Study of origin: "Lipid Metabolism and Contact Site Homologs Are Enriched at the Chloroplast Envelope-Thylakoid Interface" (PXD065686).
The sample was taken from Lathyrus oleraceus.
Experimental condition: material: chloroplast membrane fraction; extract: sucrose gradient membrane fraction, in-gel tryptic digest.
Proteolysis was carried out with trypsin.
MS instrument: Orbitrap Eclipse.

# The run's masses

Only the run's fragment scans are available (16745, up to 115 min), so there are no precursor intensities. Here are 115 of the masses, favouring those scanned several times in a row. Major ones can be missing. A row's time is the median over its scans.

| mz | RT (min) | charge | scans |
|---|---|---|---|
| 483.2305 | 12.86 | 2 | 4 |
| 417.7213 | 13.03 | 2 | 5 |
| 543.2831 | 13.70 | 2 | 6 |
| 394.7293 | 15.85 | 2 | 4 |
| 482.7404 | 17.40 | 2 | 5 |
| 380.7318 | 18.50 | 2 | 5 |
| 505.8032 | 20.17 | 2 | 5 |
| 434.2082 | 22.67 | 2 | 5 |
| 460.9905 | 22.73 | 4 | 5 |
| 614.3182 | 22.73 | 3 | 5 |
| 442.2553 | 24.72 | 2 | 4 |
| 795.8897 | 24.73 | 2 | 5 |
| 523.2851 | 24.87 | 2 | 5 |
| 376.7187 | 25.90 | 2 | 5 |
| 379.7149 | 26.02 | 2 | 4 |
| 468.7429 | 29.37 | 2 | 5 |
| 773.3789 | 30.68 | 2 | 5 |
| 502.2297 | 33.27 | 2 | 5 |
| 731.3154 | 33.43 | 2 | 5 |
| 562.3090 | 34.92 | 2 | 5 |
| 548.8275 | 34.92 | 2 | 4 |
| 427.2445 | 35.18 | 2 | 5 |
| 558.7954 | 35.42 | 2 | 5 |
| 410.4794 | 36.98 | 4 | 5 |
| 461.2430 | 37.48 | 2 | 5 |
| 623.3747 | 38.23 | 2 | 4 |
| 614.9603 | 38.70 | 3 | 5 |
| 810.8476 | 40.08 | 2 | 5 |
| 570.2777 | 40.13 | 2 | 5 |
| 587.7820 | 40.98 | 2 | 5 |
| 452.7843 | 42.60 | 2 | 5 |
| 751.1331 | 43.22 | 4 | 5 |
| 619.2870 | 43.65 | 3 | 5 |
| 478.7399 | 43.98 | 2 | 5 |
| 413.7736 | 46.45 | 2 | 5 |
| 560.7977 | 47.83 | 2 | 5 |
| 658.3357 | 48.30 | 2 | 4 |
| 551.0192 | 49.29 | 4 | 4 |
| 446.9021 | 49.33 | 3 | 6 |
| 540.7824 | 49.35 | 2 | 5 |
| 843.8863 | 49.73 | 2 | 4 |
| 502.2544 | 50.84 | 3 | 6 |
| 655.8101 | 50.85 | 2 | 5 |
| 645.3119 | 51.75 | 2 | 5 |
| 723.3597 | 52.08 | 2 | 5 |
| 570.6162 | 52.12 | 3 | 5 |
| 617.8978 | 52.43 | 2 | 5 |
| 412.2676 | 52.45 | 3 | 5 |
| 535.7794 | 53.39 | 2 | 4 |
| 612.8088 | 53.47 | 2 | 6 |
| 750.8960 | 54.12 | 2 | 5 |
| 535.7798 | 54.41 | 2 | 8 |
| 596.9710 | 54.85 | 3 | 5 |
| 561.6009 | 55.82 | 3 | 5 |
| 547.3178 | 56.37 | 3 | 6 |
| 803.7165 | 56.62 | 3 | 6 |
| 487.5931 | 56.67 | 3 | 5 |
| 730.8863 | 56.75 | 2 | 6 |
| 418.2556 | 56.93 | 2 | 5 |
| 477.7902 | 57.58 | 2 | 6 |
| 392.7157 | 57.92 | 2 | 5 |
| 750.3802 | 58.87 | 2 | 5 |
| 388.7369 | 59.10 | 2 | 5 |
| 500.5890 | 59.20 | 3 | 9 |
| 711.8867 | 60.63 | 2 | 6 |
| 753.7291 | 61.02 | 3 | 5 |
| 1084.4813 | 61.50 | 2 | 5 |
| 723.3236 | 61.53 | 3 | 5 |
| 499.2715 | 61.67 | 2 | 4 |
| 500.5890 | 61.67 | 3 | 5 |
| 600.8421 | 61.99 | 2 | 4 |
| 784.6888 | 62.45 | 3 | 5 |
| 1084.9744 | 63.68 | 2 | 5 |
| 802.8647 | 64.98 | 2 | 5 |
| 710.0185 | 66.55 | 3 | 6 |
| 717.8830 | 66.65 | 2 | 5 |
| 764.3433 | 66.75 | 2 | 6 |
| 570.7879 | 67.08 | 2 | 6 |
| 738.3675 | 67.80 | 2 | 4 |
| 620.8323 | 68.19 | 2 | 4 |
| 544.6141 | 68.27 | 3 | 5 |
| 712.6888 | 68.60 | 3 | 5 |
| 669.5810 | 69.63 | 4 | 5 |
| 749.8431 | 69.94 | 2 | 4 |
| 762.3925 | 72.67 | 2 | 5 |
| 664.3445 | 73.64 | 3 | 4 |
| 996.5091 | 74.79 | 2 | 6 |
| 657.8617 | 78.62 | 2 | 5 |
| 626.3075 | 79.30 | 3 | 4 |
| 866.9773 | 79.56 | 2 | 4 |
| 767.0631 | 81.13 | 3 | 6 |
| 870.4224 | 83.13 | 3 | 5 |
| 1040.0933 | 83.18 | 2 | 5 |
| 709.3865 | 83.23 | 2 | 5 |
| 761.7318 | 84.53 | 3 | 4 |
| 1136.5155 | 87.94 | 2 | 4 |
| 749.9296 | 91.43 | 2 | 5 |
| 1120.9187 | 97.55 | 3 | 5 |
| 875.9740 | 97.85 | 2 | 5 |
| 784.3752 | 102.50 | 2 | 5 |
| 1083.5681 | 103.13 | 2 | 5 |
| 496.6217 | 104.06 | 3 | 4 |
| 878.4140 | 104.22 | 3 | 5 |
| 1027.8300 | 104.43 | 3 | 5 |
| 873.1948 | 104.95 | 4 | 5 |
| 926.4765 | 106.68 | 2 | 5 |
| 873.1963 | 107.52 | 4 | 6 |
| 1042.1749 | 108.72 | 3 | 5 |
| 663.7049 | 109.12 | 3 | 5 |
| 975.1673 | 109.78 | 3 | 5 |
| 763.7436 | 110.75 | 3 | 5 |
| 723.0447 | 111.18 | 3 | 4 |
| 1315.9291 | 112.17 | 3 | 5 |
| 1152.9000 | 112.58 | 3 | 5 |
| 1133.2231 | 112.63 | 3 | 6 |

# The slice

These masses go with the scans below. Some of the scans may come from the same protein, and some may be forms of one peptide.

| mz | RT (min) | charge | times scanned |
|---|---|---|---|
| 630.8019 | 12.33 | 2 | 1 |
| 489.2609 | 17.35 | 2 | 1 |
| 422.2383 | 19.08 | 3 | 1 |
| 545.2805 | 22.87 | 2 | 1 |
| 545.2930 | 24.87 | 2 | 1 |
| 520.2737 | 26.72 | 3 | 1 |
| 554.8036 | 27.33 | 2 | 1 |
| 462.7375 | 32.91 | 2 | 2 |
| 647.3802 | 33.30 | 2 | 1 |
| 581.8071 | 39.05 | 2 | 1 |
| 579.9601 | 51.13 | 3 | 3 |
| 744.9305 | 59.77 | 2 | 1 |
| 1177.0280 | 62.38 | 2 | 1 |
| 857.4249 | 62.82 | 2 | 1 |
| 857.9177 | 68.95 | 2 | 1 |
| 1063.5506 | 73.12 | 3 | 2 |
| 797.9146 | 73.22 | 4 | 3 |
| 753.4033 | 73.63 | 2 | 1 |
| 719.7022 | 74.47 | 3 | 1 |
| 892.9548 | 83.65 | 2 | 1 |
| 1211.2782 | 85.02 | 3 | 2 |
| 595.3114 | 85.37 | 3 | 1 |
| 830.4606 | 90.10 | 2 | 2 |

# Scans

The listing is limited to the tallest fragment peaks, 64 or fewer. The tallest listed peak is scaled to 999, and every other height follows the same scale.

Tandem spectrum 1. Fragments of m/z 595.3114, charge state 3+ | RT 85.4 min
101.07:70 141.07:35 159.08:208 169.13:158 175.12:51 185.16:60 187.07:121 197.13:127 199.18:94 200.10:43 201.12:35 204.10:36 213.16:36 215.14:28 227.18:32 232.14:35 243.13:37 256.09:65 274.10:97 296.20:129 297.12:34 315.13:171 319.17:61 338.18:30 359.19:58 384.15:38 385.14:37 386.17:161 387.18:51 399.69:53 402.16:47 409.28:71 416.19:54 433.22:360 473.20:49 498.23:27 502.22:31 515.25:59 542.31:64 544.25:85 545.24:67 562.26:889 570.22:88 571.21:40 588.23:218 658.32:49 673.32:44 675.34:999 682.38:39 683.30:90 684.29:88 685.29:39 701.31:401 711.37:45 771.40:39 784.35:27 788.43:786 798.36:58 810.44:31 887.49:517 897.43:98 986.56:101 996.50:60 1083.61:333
Labelled peaks: y6 675.34 | y5 562.26 | y7 788.43 | y8 887.49 | b7 701.31 | y4 433.22 | y10 1083.61 | b6 588.23 | a2 159.08 | b3 315.13 | b4 386.17 | internal PV-CO 169.13 | internal PVV 296.20 | internal PV 197.13 | b2 187.07 | y9 986.56 | b9 897.43 | internal ASD 274.10 | internal LI-CO 199.18 | b7-H2O 683.30 | b6-H2O 570.22 | y5-H2O 544.25 | internal IPVV 409.28 | immonium Q 101.07 | y5-NH3 545.24 | internal ASD-H2O 256.09 | y10²⁺ 542.31 | y3 319.17 | internal VL-CO 185.16 | b10 996.50 | b8 798.36 | y4-NH3 416.19 | y1 175.12 | b5 473.20 | y6-NH3 658.32 | internal QASD 402.16 | a7 673.32 | internal AQ 200.10 | y7-NH3 771.40 | internal IE 243.13 | internal VL 213.16 | y2 232.14 | b3-H2O 297.12 | internal LI 227.18 | y6²⁺ 338.18 | internal IE-CO 215.14
Candidate peptides: {"DAQASDIPVVLIENSGR": 0.99}
Protein: Translocase of chloroplast 34 (TOC34, Q41009)

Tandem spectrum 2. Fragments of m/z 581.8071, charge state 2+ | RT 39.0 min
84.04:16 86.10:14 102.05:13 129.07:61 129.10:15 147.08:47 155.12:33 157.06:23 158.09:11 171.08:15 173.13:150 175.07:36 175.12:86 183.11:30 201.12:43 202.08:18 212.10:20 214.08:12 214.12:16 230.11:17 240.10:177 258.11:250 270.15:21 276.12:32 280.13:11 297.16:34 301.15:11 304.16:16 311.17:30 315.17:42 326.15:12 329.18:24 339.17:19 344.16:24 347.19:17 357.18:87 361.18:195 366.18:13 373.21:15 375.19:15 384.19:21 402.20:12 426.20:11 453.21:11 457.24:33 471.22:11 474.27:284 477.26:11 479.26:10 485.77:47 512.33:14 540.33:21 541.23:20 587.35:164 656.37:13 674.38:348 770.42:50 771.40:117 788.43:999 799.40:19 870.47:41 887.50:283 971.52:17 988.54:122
Labelled peaks: y7 788.43 | y6 674.38 | y4 474.27 | y8 887.50 | b3-H2O 258.11 | y3 361.18 | y5 587.35 | internal TV-CO 173.13 | y9 988.54 | y7-NH3 771.40 | b4-H2O 357.18 | y1 175.12 | y7-H2O 770.42 | a2 147.08 | y9-H2O²⁺ 485.77 | internal TV 201.12 | internal TVN 315.17 | y8-NH3 870.47 | b2 175.07 | internal TVN-H2O 297.16 | y4-NH3 457.24 | b3 276.12 | internal TV-H2O 183.11 | y6-NH3²⁺ 329.18 | y3-NH3 344.16 | b2-H2O 157.06 | internal NS 202.08 | y9-NH3 971.52 | a4 347.19 | immonium E-H2O 84.04 | internal VN 214.12 | y2 304.16 | b4 375.19 | immonium L/I 86.10 | immonium E 102.05 | y6-H2O 656.37 | internal STVN 402.20 | internal VNS 301.15 | y1-NH3 158.09 | b5-H2O 471.22
Candidate peptides: {"SSTVNSIIGER": 0.99}
Protein: Translocase of chloroplast 34 (TOC34, Q41009)

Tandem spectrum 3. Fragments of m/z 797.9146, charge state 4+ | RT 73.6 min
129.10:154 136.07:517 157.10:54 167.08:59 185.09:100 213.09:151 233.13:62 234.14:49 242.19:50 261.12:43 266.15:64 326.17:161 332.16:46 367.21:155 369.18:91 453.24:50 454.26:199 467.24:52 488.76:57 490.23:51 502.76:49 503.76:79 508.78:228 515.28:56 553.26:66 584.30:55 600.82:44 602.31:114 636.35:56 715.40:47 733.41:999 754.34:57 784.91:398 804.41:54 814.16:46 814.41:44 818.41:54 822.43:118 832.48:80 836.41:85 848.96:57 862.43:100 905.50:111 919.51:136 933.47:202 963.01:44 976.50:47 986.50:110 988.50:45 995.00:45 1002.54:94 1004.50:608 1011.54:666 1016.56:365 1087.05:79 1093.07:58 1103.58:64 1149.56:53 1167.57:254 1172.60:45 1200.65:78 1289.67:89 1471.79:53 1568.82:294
Labelled peaks: y7 733.41 | y20²⁺ 1011.54 | b10 1004.50 | immonium Y 136.07 | y16²⁺ 784.91 | y10 1016.56 | y16 1568.82 | b11 1167.57 | y10²⁺ 508.78 | b9 933.47 | internal PDLK 454.26 | internal PDL 326.17 | y7²⁺ 367.21 | y1-H2O 129.10 | internal PD 213.09 | y9 919.51 | b6 602.31 | y18²⁺ 905.50 | b10-H2O 986.50 | internal SP 185.09 | b8 862.43 | y20-H2O²⁺ 1002.54 | internal PPSS 369.18 | y8 832.48 | b21²⁺ 1087.05 | y12 1200.65 | internal PPSSPS 553.26 | y11 1103.58 | internal PY-CO 233.13 | internal SP-H2O 167.08 | y21²⁺ 1093.07 | y17²⁺ 848.96 | b5 515.28 | y6 636.35 | b6-H2O 584.30 | internal SP-CO 157.10 | b11-H2O 1149.56 | b9²⁺ 467.24 | internal LK 242.19 | b10²⁺ 502.76 | y2 234.14 | a10 976.50 | y7-H2O 715.40 | internal PYA 332.16 | b19²⁺ 995.00 | y19²⁺ 963.01 | y12²⁺ 600.82 | internal PY 261.12
Candidate peptides: {"GKESLSPYAAYPDLKPPSSPSPSVPTTSLSK": 0.99}
Protein: Protein TIC 62, chloroplastic (TIC62, Q8SKU2)

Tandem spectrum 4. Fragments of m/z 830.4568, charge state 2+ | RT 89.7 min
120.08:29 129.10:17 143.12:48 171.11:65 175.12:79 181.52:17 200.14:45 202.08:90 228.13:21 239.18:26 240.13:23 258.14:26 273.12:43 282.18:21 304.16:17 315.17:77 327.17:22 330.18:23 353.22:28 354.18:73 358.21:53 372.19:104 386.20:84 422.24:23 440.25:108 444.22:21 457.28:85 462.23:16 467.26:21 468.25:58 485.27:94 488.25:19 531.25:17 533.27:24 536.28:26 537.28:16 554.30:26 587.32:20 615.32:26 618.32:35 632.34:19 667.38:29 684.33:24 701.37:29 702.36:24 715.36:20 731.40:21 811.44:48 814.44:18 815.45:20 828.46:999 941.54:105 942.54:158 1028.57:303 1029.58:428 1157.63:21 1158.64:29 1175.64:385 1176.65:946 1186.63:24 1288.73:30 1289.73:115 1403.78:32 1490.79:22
Labelled peaks: y7 828.46 | y10 1175.64 | y9 1028.57 | y8 941.54 | b4 372.19 | b5 485.27 | internal SN 202.08 | a5 457.28 | y3-NH3 386.20 | y1 175.12 | internal SNI 315.17 | b4-H2O 354.18 | b2 171.11 | b5-NH3 468.25 | y7-NH3 811.44 | a2 143.12 | internal NI-CO 200.14 | internal ASN 273.12 | y5 618.32 | y11 1288.73 | y10-H2O+i 1158.64 | b7-H2O 701.37 | immonium F 120.08 | b6-NH3 615.32 | b3 258.14 | b3-H2O 240.13 | y10-H2O 1157.63 | internal NI 228.13 | b5-H2O 467.26 | y6 731.40 | b6 632.34 | b8-H2O 814.44 | y2 304.16 | internal SNIF 462.23
Candidate peptides: {"VASNIFSIPLTNVER": 0.99}
Protein: EF-hand domain-containing protein (KIW84_065015, A0A9D4WFK9)

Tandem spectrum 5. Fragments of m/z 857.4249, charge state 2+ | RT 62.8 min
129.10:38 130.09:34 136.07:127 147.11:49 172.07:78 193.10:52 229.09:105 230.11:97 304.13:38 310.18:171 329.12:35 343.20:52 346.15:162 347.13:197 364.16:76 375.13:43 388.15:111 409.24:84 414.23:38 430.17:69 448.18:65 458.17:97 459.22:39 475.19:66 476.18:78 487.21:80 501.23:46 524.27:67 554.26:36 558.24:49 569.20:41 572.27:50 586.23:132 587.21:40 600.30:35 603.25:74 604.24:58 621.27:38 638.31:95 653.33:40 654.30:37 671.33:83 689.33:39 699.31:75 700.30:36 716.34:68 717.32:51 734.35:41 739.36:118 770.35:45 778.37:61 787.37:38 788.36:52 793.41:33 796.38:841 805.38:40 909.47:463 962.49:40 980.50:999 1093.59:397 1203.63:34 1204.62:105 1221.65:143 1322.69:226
Labelled peaks: y9 980.50 | y7 796.38 | y8 909.47 | y10 1093.59 | y12 1322.69 | y2 310.18 | y11 1221.65 | immonium Y 136.07 | y6 739.36 | internal GTND 388.15 | b3 229.09 | y11-NH3 1204.62 | internal TQ 230.11 | y5 638.31 | y3 409.24 | b2 172.07 | b5-NH3 476.18 | b6-H2O 603.25 | b7-H2O 716.34 | y4 524.27 | b5-H2O 475.19 | y7-H2O 778.37 | b6-NH3 604.24 | internal TQI 343.20 | b8-NH3 788.36 | b7-NH3 717.32 | y1 147.11 | b4-NH3 375.13 | b7 734.35 | b8 805.38 | y9-H2O 962.49 | b8-H2O 787.37 | internal TQIA 414.23 | b6 621.27 | y1-H2O 129.10 | y1-NH3 130.09 | y11-H2O 1203.63
Candidate peptides: {"GNGYTQIAIGTNDVYK": 0.99}
Protein: lactoylglutathione lyase (KIW84_050742, A0A9D4WKA8)

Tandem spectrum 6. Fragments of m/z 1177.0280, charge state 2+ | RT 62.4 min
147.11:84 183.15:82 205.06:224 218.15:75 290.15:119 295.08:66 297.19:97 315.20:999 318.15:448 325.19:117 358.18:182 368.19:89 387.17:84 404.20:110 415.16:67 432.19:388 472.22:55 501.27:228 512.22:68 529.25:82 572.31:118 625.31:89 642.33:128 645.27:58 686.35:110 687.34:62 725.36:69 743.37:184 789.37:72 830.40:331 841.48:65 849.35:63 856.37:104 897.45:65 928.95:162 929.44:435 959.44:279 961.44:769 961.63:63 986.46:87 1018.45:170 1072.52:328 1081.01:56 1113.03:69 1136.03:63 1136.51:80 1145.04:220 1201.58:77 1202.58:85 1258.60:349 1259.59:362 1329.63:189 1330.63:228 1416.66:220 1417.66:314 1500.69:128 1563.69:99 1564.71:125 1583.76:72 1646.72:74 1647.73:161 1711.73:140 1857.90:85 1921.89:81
Labelled peaks: no ion series assigned
Candidate peptides: unidentified

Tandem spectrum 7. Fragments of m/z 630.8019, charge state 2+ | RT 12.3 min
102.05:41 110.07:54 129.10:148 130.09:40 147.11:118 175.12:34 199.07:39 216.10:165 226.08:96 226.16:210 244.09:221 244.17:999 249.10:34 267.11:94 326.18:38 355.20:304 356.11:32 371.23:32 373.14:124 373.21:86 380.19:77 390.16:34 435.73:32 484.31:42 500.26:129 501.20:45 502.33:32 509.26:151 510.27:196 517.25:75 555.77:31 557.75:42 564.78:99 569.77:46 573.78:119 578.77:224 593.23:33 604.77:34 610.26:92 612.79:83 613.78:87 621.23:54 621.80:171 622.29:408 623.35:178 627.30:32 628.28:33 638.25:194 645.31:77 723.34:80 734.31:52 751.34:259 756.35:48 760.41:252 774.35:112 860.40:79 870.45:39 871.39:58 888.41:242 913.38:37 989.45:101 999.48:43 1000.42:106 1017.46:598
Labelled peaks: y2 244.17 | parent-NH3²⁺ 622.29 | y3-H2O 355.20 | b6 751.34 | y6 760.41 | b2 244.09 | y2-H2O 226.16 | y4 510.27 | b5 638.25 | y5 623.35 | parent-H2O²⁺ 621.80 | a2 216.10 | y8²⁺ 509.26 | y1-H2O 129.10 | y8-H2O²⁺ 500.26 | b3 373.14 | y9²⁺ 573.78 | y1 147.11 | b8-NH3 1000.42 | y9-H2O²⁺ 564.78 | b2-H2O 226.08 | internal HE 267.11 | a5 610.26 | y3 373.21 | a6 723.34 | internal LHE 380.19 | internal HLHE 517.25 | b5-NH3 621.23 | immonium H 110.07 | b6-NH3 734.31 | b4 501.20 | b9²⁺ 557.75 | immonium E 102.05 | y1-NH3 130.09 | internal HE-H2O 249.10 | b3-NH3 356.11 | y7-H2O²⁺ 435.73
Candidate peptides: {"NEEQHLHEPK": 0.99}
Protein: Protein TIC 62, chloroplastic (TIC62, Q8SKU2)

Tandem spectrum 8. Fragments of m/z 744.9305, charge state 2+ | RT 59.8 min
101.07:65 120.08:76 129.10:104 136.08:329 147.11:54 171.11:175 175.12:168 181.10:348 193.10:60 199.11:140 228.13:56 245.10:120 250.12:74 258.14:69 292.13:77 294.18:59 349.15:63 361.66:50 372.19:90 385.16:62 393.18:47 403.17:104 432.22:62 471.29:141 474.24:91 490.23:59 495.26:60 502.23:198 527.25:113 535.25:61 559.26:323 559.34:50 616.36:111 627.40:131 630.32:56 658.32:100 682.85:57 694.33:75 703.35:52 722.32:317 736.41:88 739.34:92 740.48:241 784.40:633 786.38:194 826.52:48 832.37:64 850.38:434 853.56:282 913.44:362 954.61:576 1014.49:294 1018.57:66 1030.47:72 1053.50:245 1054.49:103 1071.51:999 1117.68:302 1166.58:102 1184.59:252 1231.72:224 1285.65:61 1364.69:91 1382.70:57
Labelled peaks: y9 954.61 | immonium Y 136.08 | y10 1117.68 | y8 853.56 | y7 740.48 | y11 1231.72 | y5 471.29 | y6 627.40 | y11²⁺ 616.36 | y1-H2O 129.10 | b4 372.19 | b3 258.14 | b9 1018.57 | b5 535.25 | internal GGL 228.13 | y1 147.11 | y10²⁺ 559.34
Candidate peptides: {"SGINYTIIRPGGLK": 0.99}
Protein: NAD(P)-binding domain-containing protein (KIW84_041239, A0A9D4X7J3)

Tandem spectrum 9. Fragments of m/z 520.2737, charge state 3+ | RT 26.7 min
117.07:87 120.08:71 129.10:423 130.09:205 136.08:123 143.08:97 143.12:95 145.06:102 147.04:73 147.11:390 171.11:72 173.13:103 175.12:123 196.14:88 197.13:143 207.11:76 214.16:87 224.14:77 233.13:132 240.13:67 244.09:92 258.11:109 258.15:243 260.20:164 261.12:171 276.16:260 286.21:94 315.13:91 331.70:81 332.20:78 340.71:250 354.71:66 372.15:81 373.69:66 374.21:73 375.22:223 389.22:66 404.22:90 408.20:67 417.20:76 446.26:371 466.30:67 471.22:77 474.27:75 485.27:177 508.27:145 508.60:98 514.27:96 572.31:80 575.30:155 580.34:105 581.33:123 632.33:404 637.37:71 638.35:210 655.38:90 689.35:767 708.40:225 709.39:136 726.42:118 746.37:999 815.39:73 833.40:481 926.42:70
Labelled peaks: y8 746.37 | y7 689.35 | y9 833.40 | y1-H2O 129.10 | y6 632.33 | y1 147.11 | y4 446.26 | y2 276.16 | y2-H2O 258.15 | b7-H2O 708.40 | y3 375.22 | b6-NH3 638.35 | y1-NH3 130.09 | y5 575.30 | b7-NH3 709.39 | b5-NH3 581.33 | b7 726.42 | internal GEA 258.11 | b5-H2O 580.34 | internal SG 145.06 | parent-H2O³⁺ 514.27 | internal AV-CO 143.12 | internal DGA 244.09 | internal GGEA 315.13 | b6 655.38 | internal SG-CO 117.07 | a2 214.16 | b2-H2O 224.14 | y9²⁺ 417.20 | y9-H2O 815.39 | internal AV 171.11 | b6-H2O 637.37 | y9-H2O²⁺ 408.20 | b4-NH3 466.30 | y8²⁺ 373.69 | b7-H2O²⁺ 354.71
Candidate peptides: {"QLKLDGASGGGEAVEK": 0.99}
Protein: Protein TIC 62, chloroplastic (TIC62, Q8SKU2)

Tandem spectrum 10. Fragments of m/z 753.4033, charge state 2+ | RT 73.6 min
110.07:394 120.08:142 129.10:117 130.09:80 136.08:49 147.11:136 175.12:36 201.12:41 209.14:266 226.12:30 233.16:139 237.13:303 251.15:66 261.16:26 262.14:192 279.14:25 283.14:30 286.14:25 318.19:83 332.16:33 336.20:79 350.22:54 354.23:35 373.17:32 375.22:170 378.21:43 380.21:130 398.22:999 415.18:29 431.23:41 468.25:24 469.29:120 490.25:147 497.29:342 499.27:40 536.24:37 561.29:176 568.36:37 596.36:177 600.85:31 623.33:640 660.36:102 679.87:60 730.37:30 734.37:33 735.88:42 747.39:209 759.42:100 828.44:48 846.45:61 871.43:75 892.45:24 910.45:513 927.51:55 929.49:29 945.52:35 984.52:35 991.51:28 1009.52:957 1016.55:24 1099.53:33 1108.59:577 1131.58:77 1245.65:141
Labelled peaks: b3 398.22 | y9 1009.52 | y11²⁺ 623.33 | y10 1108.59 | y8 910.45 | immonium H 110.07 | b4 497.29 | internal HV 237.13 | internal HV-CO 209.14 | y7 747.39 | y2 262.14 | b5 596.36 | y5 561.29 | y3 375.22 | y4 490.25 | immonium F 120.08 | y11 1245.65 | a2 233.16 | y1 147.11 | a4 469.29 | y1-H2O 129.10 | y6 660.36 | b6 759.42 | y1-NH3 130.09 | internal HVV 336.20 | b10 1131.58 | internal LH 251.15 | b7 846.45 | y12²⁺ 679.87 | b8-H2O 927.51 | internal LHV 350.22 | immonium Y 136.08 | b7-H2O 828.44 | internal HVVY 499.27 | a5 568.36 | b8 945.52 | internal SVAD 373.17 | internal ADLD 415.18 | y9-H2O 991.51 | b2 261.16 | internal VAD 286.14 | y8-H2O 892.45 | b9 1016.55
Candidate peptides: {"FLHVVYSVADLDK": 0.99}
Protein: lactoylglutathione lyase (KIW84_050742, A0A9D4WKA8)

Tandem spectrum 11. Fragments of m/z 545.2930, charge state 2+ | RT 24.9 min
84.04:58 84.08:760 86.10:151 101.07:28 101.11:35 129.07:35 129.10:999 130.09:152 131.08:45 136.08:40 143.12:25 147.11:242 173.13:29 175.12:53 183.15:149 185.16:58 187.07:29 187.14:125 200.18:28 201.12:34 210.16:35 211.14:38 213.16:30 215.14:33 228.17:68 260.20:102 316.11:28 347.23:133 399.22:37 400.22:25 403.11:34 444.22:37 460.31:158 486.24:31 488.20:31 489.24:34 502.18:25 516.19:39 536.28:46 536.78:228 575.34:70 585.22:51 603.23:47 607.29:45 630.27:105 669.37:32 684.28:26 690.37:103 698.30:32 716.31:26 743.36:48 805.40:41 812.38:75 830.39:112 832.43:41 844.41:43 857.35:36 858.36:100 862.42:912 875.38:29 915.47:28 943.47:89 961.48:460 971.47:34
Labelled peaks: y1-H2O 129.10 | y8 862.42 | immonium K-NH3 84.08 | y9 961.48 | y1 147.11 | parent-NH3²⁺ 536.78 | y4 460.31 | y1-NH3 130.09 | immonium L/I 86.10 | y3 347.23 | b8 830.39 | b6 630.27 | y6 690.37 | y2 260.20 | b9 943.47 | b8-H2O 812.38 | y5 575.34 | b2 228.17 | b7 743.36 | y8-H2O 844.41 | y7 805.40 | b2-NH3 211.14 | b2-H2O 210.16 | a1 101.11 | internal LS 201.12 | internal GDDD 403.11 | internal LS-CO 173.13 | a2 200.18 | b4 400.22
Candidate peptides: {"KVGDDDLSLK": 0.99}
Protein: NAD(P)-binding domain-containing protein (KIW84_041239, A0A9D4X7J3)

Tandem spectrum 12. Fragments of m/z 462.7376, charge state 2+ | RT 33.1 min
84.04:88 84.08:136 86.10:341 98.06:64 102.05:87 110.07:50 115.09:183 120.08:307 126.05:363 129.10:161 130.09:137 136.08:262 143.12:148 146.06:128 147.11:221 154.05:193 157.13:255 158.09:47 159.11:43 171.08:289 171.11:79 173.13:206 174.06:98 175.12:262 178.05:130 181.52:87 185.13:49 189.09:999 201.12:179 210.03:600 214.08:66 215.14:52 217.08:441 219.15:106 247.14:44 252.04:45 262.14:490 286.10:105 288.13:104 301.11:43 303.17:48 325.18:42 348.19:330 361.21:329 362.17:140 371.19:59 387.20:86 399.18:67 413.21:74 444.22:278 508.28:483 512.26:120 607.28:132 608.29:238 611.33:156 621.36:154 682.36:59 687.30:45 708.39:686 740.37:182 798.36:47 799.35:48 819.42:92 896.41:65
Labelled peaks: a2 189.09 | y6 708.39 | y2 262.14 | y4 508.28 | b2 217.08 | immonium L/I 86.10 | internal SIF 348.19 | y3 361.21 | immonium F 120.08 | y1 147.11 | internal SI-CO 173.13 | internal SI 201.12 | y1-H2O 129.10 | y5 621.36 | internal FVD 362.17 | y1-NH3 130.09 | immonium K-NH3 84.08 | internal FV-CO 219.15 | b3-H2O 286.10 | y7-H2O 819.42 | immonium E-H2O 84.04 | immonium E 102.05 | internal FV 247.14
Candidate peptides: {"SESIFVDK": 0.99}
Protein: Translocase of chloroplast 34 (TOC34, Q41009)

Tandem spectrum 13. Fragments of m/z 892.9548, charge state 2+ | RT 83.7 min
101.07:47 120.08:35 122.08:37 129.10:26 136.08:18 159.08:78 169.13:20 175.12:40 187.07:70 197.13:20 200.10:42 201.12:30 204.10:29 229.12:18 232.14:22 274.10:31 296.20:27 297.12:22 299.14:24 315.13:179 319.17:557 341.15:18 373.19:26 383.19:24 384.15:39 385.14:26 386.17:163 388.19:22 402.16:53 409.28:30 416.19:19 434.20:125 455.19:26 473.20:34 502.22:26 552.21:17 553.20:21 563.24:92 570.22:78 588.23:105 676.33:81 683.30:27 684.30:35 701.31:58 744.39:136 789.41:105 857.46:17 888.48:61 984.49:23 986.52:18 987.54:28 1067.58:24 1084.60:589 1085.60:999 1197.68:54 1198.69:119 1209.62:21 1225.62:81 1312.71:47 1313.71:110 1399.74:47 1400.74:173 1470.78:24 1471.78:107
Relative to scan 1, this peptide measures about 0.98 Da heavier. Shared peaks include scan 1's b3, b4, b5, b6, b7, y1, y2 and y3. Shifted by that mass: that scan's y4 to 434.20, y5 to 563.24, y6 to 676.33, y7 to 789.41, y8 to 888.48.
Labelled peaks: y10 1084.60 | y3 319.17 | b3 315.13 | b4 386.17 | y4 434.20 | y7 789.41 | b6 588.23 | y5 563.24 | y6 676.33 | a2 159.08 | b6-H2O 570.22 | b2 187.07 | y8 888.48 | b7 701.31 | y11 1197.68 | internal QASD 402.16 | immonium Q 101.07 | y13 1399.74 | y12 1312.71 | internal AQ 200.10 | y1 175.12 | b5 473.20 | internal ASD 274.10 | internal DI-CO 201.12 | internal IPVV 409.28 | y9 987.54 | b7-H2O 683.30 | internal PVV 296.20 | b5-H2O 455.19 | y10-NH3 1067.58 | y14 1470.78 | y2 232.14 | b3-H2O 297.12 | internal PV 197.13 | internal PV-CO 169.13 | y4-H2O 416.19 | internal DI 229.12
Candidate peptides: {"DAQASDIPVVLIEN(deam)SGR": 0.99}
Protein: Translocase of chloroplast 34 (TOC34, Q41009)

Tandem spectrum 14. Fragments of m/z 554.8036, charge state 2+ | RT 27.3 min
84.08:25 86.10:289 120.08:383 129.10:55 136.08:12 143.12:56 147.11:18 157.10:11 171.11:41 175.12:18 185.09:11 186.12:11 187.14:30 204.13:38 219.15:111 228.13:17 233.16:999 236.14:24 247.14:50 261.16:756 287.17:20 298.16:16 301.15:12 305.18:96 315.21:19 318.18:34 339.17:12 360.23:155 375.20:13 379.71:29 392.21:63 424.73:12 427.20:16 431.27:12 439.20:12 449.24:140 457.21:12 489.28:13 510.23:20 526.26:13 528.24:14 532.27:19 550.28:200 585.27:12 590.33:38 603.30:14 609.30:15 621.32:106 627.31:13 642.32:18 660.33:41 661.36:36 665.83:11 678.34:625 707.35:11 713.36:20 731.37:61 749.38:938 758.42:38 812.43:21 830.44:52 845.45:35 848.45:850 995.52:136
Labelled peaks: a2 233.16 | y9 749.38 | y10 848.45 | b2 261.16 | y8 678.34 | immonium F 120.08 | immonium L/I 86.10 | y6 550.28 | b3 360.23 | y5 449.24 | y11 995.52 | internal FV-CO 219.15 | y7 621.32 | y3 305.18 | y4 392.21 | y9-H2O 731.37 | internal VA-CO 143.12 | y1-H2O 129.10 | y10-H2O 830.44 | internal FV 247.14 | internal VA 171.11 | y8-H2O 660.33 | y2 204.13 | internal FVA 318.18 | immonium K-NH3 84.08 | y3-H2O 287.17 | y6-H2O 532.27 | y1 147.11 | internal VAG 228.13 | y10²⁺ 424.73 | b4 431.27 | internal AGAT 301.15 | y2-H2O 186.12
Candidate peptides: {"IFVAGATGSTGK": 0.99}
Protein: NAD(P)-binding domain-containing protein (KIW84_041239, A0A9D4X7J3)

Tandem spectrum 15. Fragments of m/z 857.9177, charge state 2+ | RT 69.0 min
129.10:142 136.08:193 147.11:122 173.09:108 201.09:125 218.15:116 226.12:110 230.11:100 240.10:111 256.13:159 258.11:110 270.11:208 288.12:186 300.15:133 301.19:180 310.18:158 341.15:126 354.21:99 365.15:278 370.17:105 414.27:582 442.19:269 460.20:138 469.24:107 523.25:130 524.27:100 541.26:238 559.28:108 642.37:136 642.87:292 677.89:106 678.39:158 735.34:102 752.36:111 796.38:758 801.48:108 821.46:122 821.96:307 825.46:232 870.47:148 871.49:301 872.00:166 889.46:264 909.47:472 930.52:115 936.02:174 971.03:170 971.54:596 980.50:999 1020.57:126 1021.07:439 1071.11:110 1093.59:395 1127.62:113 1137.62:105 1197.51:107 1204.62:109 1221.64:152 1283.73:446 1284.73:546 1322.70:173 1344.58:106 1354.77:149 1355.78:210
Compared with scan 5, this peptide measures about 0.99 Da heavier. Shared peaks include scan 5's y2, y4, y7, y8, y9, y10, y11 and y12. Shifted by that mass: scan 5's b7 to 735.34.
Labelled peaks: y9 980.50 | y7 796.38 | y8 909.47 | y10 1093.59 | immonium Y 136.08 | y12 1322.70 | y2 310.18 | y11 1221.64 | y1-H2O 129.10 | y1 147.11 | y11-NH3 1204.62 | b7 735.34 | y4 524.27
Candidate peptides: {"GN(deam)GYTQIAIGTNDVYK": 0.95}
Protein: lactoylglutathione lyase (KIW84_050742, A0A9D4WKA8)

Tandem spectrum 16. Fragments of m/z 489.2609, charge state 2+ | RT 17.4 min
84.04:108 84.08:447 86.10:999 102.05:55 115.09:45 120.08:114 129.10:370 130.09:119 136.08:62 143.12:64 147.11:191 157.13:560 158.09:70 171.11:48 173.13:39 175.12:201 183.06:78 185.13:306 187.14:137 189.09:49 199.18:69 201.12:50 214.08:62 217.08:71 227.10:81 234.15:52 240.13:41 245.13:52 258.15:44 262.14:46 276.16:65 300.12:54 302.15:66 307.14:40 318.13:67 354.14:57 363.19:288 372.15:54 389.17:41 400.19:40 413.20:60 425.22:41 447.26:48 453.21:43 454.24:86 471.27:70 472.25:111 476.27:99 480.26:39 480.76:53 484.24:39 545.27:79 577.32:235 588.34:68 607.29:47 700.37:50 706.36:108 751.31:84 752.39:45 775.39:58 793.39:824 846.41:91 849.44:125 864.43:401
Labelled peaks: immonium L/I 86.10 | y7 793.39 | a2 157.13 | immonium K-NH3 84.08 | y8 864.43 | y1-H2O 129.10 | b2 185.13 | y3 363.19 | y5 577.32 | y1 147.11 | y1-NH3 130.09 | immonium E-H2O 84.04 | y6 706.36 | y4 476.27 | y8-H2O 846.41 | internal SE 217.08 | internal SET 318.13 | y2 276.16 | y7-H2O 775.39 | immonium E 102.05 | internal SET-H2O 300.12 | internal IS 201.12 | internal SE-CO 189.09 | y2-H2O 258.15 | internal ASET 389.17 | internal IS-CO 173.13 | b5-H2O 484.24
Candidate peptides: {"LASETISEK": 0.99}
Protein: Protein translocase subunit SecA (KIW84_052581, A0A9D5AFF7)

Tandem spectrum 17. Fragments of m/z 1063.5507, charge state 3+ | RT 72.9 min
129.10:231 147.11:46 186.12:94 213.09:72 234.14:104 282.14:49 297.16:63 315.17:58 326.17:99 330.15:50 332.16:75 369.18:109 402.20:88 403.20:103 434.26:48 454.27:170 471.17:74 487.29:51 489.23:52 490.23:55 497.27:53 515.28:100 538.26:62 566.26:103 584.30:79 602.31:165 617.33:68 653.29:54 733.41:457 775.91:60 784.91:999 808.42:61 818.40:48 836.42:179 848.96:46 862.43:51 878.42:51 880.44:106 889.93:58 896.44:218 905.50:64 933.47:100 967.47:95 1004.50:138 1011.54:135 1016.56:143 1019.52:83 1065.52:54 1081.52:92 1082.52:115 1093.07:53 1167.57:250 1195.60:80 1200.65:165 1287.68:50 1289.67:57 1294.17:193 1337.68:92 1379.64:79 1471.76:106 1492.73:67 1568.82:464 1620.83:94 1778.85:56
The same neutral mass as scan 3, in a different charge state. Shared peaks include scan 3's y10, y12, y16, y16²⁺, y17²⁺, y18²⁺, y20²⁺ and y21²⁺.
Labelled peaks: y16²⁺ 784.91 | y16 1568.82 | y7 733.41 | b11 1167.57 | y1-H2O 129.10 | y25²⁺ 1294.17 | internal PDLK 454.27 | b6 602.31 | y12 1200.65 | y10 1016.56 | b10 1004.50 | y20²⁺ 1011.54 | internal PPSS 369.18 | y15 1471.76 | y2 234.14 | internal PYAAY 566.26 | internal PYAA 403.20 | b5 515.28 | b9 933.47 | internal PDL 326.17 | b15 1620.83 | b2 186.12 | y26²⁺ 1337.68 | b4 402.20 | b13 1379.64 | b6-H2O 584.30 | internal PYA 332.16 | internal PD 213.09 | b14 1492.73 | y18²⁺ 905.50 | b3-H2O 297.16 | y16-H2O²⁺ 775.91 | b3 315.17 | y21²⁺ 1093.07 | b5-H2O 497.27 | internal YPDL 489.23 | a5 487.29 | b8 862.43 | y13 1287.68 | internal PPS 282.14 | y4 434.26 | y1 147.11 | y17²⁺ 848.96
Candidate peptides: {"GKESLSPYAAYPDLKPPSSPSPSVPTTSLSK": 0.99}
Protein: Protein TIC 62, chloroplastic (TIC62, Q8SKU2)

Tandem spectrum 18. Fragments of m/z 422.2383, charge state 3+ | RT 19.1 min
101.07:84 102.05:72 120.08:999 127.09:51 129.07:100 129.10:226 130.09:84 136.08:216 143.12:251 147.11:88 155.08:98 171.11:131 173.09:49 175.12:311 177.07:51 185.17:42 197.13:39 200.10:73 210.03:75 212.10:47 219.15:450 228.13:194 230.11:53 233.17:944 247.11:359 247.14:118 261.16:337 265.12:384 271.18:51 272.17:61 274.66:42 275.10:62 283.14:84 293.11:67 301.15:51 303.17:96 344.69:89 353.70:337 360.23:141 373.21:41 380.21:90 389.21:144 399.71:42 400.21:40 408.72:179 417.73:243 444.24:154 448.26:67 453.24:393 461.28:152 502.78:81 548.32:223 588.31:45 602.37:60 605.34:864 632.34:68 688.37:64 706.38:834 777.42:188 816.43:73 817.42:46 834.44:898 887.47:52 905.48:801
Relative to scan 14, this peptide measures about 156.10 Da heavier. Shared peaks include scan 14's b2. Moved by the same mass: scan 14's y3 to 461.28 (y4 here), y4 to 548.32 (y5 here), y5 to 605.34 (y6 here), y6 to 706.38 (y7 here), y7 to 777.42 (y8 here).
Labelled peaks: immonium F 120.08 | a2 233.17 | y9 834.44 | y6 605.34 | y7 706.38 | b10 905.48 | internal FV-CO 219.15 | y10²⁺ 453.24 | b2 261.16 | y7²⁺ 353.70 | y1 175.12 | internal VA-CO 143.12 | y9²⁺ 417.73 | y5 548.32 | internal VAG 228.13 | y8 777.42 | y9-H2O²⁺ 408.72 | y10-H2O²⁺ 444.24 | y4 461.28 | y8²⁺ 389.21 | internal VA 171.11 | internal FV 247.14 | internal AG 129.07 | internal AT-H2O 155.08 | y6²⁺ 303.17 | y8-H2O²⁺ 380.21 | y7-H2O²⁺ 344.69 | internal AG-CO 101.07 | y11²⁺ 502.78 | internal AGA 200.10 | y9-H2O 816.43 | y7-H2O 688.37 | internal GAT 230.11 | b10-H2O 887.47 | internal AGAT 301.15 | internal AT 173.09 | internal GAT-H2O 212.10 | y9-NH3 817.42 | y6-NH3 588.31 | y5²⁺ 274.66
Candidate peptides: {"IFVAGATGSTGKR": 0.99}
Protein: NAD(P)-binding domain-containing protein (KIW84_041239, A0A9D4X7J3)

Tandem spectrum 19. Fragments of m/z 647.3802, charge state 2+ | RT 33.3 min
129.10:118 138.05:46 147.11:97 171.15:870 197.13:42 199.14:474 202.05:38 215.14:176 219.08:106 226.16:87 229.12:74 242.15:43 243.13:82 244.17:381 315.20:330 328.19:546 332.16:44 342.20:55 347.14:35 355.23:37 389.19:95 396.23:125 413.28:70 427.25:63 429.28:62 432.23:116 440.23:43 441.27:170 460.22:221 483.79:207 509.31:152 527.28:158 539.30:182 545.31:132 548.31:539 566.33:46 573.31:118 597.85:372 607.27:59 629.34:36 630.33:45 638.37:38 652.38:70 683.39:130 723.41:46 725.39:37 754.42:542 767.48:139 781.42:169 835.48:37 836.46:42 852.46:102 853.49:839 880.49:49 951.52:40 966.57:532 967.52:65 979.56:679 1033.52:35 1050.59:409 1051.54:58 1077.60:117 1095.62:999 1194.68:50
Labelled peaks: y10 1095.62 | a2 171.15 | y8 853.49 | b9 979.56 | b3 328.19 | y7 754.42 | y10²⁺ 548.31 | y9 966.57 | b2 199.14 | b10 1050.59 | y2 244.17 | y11²⁺ 597.85 | y3 315.20 | y9²⁺ 483.79 | y10-H2O²⁺ 539.30 | internal EI-CO 215.14 | b4 441.27 | y5 527.28 | b7 767.48 | y6 683.39 | y1-H2O 129.10 | y10-H2O 1077.60 | y1 147.11 | y2-H2O 226.16 | internal EI 243.13 | internal VE 229.12 | a4 413.28 | y8²⁺ 427.25 | internal VEI 342.20 | y11 1194.68 | internal ARPD 440.23 | y8-NH3 836.46 | parent-H2O²⁺ 638.37 | y8-H2O 835.48
Candidate peptides: {"VVEIVARPDAPK": 0.99}
Protein: NAD(P)-binding domain-containing protein (KIW84_041239, A0A9D4X7J3)

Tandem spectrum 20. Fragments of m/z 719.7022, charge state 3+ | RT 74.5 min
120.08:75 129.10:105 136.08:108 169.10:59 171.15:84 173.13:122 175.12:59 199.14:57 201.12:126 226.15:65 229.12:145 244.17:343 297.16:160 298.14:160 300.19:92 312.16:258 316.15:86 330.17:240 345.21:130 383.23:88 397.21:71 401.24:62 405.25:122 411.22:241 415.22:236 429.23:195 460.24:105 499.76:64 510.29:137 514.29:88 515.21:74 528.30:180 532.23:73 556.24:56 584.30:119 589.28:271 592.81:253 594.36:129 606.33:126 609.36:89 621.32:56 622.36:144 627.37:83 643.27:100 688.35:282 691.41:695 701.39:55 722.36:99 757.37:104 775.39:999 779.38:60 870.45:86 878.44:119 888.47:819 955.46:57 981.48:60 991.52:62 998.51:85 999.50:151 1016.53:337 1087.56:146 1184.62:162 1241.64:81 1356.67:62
Labelled peaks: y7 775.39 | y8 888.47 | y2 244.17 | y9 1016.53 | y6 688.35 | y5 589.28 | b3-H2O 312.16 | y11²⁺ 592.81 | b4-H2O 411.22 | b3 330.17 | internal DTVV 415.22 | b4 429.23 | b5 528.30 | y11 1184.62 | internal DTV-H2O 298.14 | internal PAQ 297.16 | y9-NH3 999.50 | y10 1087.56 | b2 229.12 | b5-H2O 510.29 | y3 345.21 | a2 201.12 | y11-NH3²⁺ 584.30 | y1-H2O 129.10 | y4 460.24 | y7-H2O 757.37 | y14²⁺ 722.36 | internal TVV 300.19 | b6-H2O 609.36 | internal DTV 316.15 | y8-H2O 870.45 | y9-H2O 998.51 | internal VV-CO 171.15 | b6 627.37 | y12 1241.64 | y2-H2O 226.15 | y9-H2O²⁺ 499.76 | y13 1356.67 | a4 401.24 | internal PA 169.10 | internal VV 199.14 | y12²⁺ 621.32
Candidate peptides: {"IDTVVVSSN(deam)GPAQLSVEDTPK": 0.98}
Protein: a variant or close relative of Protein TIC 62, chloroplastic (TIC62, Q8SKU2)

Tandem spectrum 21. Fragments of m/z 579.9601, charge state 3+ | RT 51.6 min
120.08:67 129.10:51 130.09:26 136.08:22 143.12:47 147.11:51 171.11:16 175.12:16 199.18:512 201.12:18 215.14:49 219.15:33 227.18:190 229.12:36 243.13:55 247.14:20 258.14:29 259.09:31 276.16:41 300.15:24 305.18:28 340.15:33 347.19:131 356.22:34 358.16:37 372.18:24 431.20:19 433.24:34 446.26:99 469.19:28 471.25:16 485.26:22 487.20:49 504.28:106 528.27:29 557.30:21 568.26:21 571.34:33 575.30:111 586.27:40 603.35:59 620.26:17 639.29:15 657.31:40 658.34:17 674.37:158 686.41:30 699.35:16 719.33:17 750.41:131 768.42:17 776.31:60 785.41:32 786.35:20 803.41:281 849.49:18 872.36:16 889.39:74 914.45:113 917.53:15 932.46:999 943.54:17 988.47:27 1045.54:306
Labelled peaks: y8 750.41 | y6 504.28 | b8 889.39 | immonium F 120.08 | b7 776.31 | y7 603.35 | y1-H2O 129.10 | y1 147.11 | y5 433.24 | y3 305.18 | y1-NH3 130.09 | b10²⁺ 568.26 | y9 849.49 | b8-NH3 872.36
Candidate peptides: {"TDSKDDNLVFVAGATGK": 0.99}
Protein: Protein TIC 62, chloroplastic (TIC62, Q8SKU2)
Probably mixed in: ILEEVEVAEK, 2+, precursor 579.82. Ions: b2 227.18 | y2 276.16 | y3 347.19 | b3 356.22 | y4 446.26 | b4 485.26 | y5 575.30 | y6 674.37 | y7 803.41 | y8 932.46 | y9 1045.54

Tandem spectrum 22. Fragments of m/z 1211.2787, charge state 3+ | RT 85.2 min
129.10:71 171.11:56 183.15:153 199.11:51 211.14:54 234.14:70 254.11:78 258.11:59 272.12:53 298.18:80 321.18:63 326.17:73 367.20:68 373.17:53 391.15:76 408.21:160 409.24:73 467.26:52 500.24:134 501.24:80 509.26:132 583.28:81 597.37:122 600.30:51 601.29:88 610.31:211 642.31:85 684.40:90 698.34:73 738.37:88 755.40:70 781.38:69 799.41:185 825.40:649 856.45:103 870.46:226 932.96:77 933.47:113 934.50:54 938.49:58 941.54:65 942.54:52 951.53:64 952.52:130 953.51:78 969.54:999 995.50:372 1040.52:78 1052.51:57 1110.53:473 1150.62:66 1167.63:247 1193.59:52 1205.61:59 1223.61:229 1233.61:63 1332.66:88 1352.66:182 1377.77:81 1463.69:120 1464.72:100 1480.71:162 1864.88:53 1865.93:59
Labelled peaks: b9 969.54 | y8 825.40 | y11 1110.53 | y10 995.50 | b11 1167.63 | y12 1223.61 | b8 870.46 | y6 610.31 | y13 1352.66 | y14 1480.71 | y4 408.21 | internal PI-CO 183.15 | internal PISSD 500.24 | y5 509.26 | b9-NH3 952.52 | b5 597.37 | y14-NH3 1463.69 | y18²⁺+i 933.47 | b6 684.40 | y7 738.37 | internal PSSIQE 642.31 | b13 1377.77 | internal VPT 298.18 | internal PSS-H2O 254.11 | y18²⁺ 932.96 | internal SSDT 391.15 | internal PTPI 409.24 | y1-H2O 129.10 | y2 234.14 | b11-NH3 1150.62 | a9 941.54 | b9-H2O 951.53 | y3 321.18 | internal QE 258.11 | parent-NH3³⁺ 1205.61 | y9 938.49 | internal AV 171.11 | internal PI 211.14 | internal SDAV 373.17 | internal PSS 272.12 | b4-NH3 467.26 | internal PT 199.11
Candidate peptides: {"KQINISDAVPTPISSDTPSSIQEIDGISQTTSSSK": 0.99}
Protein: Protein TIC 62, chloroplastic (TIC62, Q8SKU2)

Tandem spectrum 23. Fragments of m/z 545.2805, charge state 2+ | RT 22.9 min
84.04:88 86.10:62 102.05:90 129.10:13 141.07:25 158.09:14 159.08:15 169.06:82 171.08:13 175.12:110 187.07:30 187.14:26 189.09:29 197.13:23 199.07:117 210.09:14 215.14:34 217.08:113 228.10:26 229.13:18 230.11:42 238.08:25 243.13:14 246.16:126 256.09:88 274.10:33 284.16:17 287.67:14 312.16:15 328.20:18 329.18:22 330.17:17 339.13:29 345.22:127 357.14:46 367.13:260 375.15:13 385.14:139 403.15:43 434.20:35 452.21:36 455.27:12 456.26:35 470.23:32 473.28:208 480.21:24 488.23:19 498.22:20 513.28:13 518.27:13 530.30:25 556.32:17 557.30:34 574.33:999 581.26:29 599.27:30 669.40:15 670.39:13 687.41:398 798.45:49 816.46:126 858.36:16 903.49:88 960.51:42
Labelled peaks: y5 574.33 | y6 687.41 | y4 473.28 | b4-H2O 385.14 | y3 345.22 | y7 816.46 | y2 246.16 | internal SE-H2O 199.07 | internal SE 217.08 | y1 175.12 | a1 102.05 | b3-H2O 256.09 | y8 903.49 | immonium E-H2O 84.04 | b2-H2O 169.06 | immonium L/I 86.10 | y7-H2O 798.45 | b4 403.15 | internal TQ 230.11 | y9 960.51 | y4-NH3 456.26 | internal IT 215.14 | y5-NH3 557.30 | b3 274.10 | b6-H2O 599.27 | b2 187.07 | internal SE-CO 189.09 | internal IT-CO 187.14 | internal IT-H2O 197.13 | internal TQV 329.18 | b5-H2O 498.22 | y2-NH3 229.13 | y3-NH3 328.20 | y5-H2O 556.32 | internal SEI 330.17 | a2 159.08 | internal SEI-H2O 312.16 | y6-H2O 669.40 | y5²⁺ 287.67 | y1-NH3 158.09 | internal EI 243.13 | y6-NH3 670.39 | a4 375.15 | y4-H2O 455.27
Candidate peptides: {"EGSEITQVAR": 0.99}
Protein: NAD(P)-binding domain-containing protein (KIW84_041239, A0A9D4X7J3)

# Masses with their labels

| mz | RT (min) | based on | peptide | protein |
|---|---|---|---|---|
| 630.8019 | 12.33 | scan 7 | NEEQHLHEPK | TIC62 |
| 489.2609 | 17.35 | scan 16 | LASETISEK | Protein translocase subunit SecA (A0A9D5AFF7) |
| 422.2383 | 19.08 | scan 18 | IFVAGATGSTGKR | NAD(P)-binding domain-containing protein (A0A9D4X7J3) |
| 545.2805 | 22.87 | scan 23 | EGSEITQVAR | NAD(P)-binding domain-containing protein (A0A9D4X7J3) |
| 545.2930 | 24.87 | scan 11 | KVGDDDLSLK | NAD(P)-binding domain-containing protein (A0A9D4X7J3) |
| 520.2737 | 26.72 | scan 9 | QLKLDGASGGGEAVEK | TIC62 |
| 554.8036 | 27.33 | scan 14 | IFVAGATGSTGK | NAD(P)-binding domain-containing protein (A0A9D4X7J3) |
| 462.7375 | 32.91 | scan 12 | SESIFVDK | TOC34 |
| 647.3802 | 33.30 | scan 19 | VVEIVARPDAPK | NAD(P)-binding domain-containing protein (A0A9D4X7J3) |
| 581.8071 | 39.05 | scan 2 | SSTVNSIIGER | TOC34 |
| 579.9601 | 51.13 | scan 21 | TDSKDDNLVFVAGATGK | TIC62 |
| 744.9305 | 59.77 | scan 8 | SGINYTIIRPGGLK | NAD(P)-binding domain-containing protein (A0A9D4X7J3) |
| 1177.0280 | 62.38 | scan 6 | not assigned | - |
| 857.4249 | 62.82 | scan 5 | GNGYTQIAIGTNDVYK | lactoylglutathione lyase (A0A9D4WKA8) |
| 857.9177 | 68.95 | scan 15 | GN(deam)GYTQIAIGTNDVYK | lactoylglutathione lyase (A0A9D4WKA8) |
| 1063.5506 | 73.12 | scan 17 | GKESLSPYAAYPDLKPPSSPSPSVPTTSLSK | TIC62 |
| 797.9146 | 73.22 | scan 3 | GKESLSPYAAYPDLKPPSSPSPSVPTTSLSK | TIC62 |
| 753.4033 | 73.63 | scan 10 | FLHVVYSVADLDK | lactoylglutathione lyase (A0A9D4WKA8) |
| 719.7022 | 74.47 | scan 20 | IDTVVVSSN(deam)GPAQLSVEDTPK | a variant or close relative of TIC62 |
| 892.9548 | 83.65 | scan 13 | DAQASDIPVVLIEN(deam)SGR | TOC34 |
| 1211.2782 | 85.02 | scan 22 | KQINISDAVPTPISSDTPSSIQEIDGISQTTSSSK | TIC62 |
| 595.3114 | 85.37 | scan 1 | DAQASDIPVVLIENSGR | TOC34 |
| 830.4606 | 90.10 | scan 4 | VASNIFSIPLTNVER | EF-hand domain-containing protein (A0A9D4WFK9) |

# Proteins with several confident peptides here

- Scans 1, 2, 12 and 13: 3 peptides of Translocase of chloroplast 34 (TOC34, Q41009). These scans cover residues 53-63, 198-214 and 247-254 of its 310 residues.
- Scans 3, 7, 9, 17, 20, 21 and 22: 6 peptides of Protein TIC 62, chloroplastic (TIC62, Q8SKU2) or of its close relatives.
- Scans 5, 10 and 15: 2 peptides of lactoylglutathione lyase (KIW84_050742, A0A9D4WKA8). These scans cover residues 93-105 and 289-304 of its 354 residues.
- Scans 8, 11, 14, 18, 19 and 23: 6 peptides of NAD(P)-binding domain-containing protein (KIW84_041239, A0A9D4X7J3). These scans cover residues 37-56, 59-71, 211-224 and 267-278 of its 291 residues.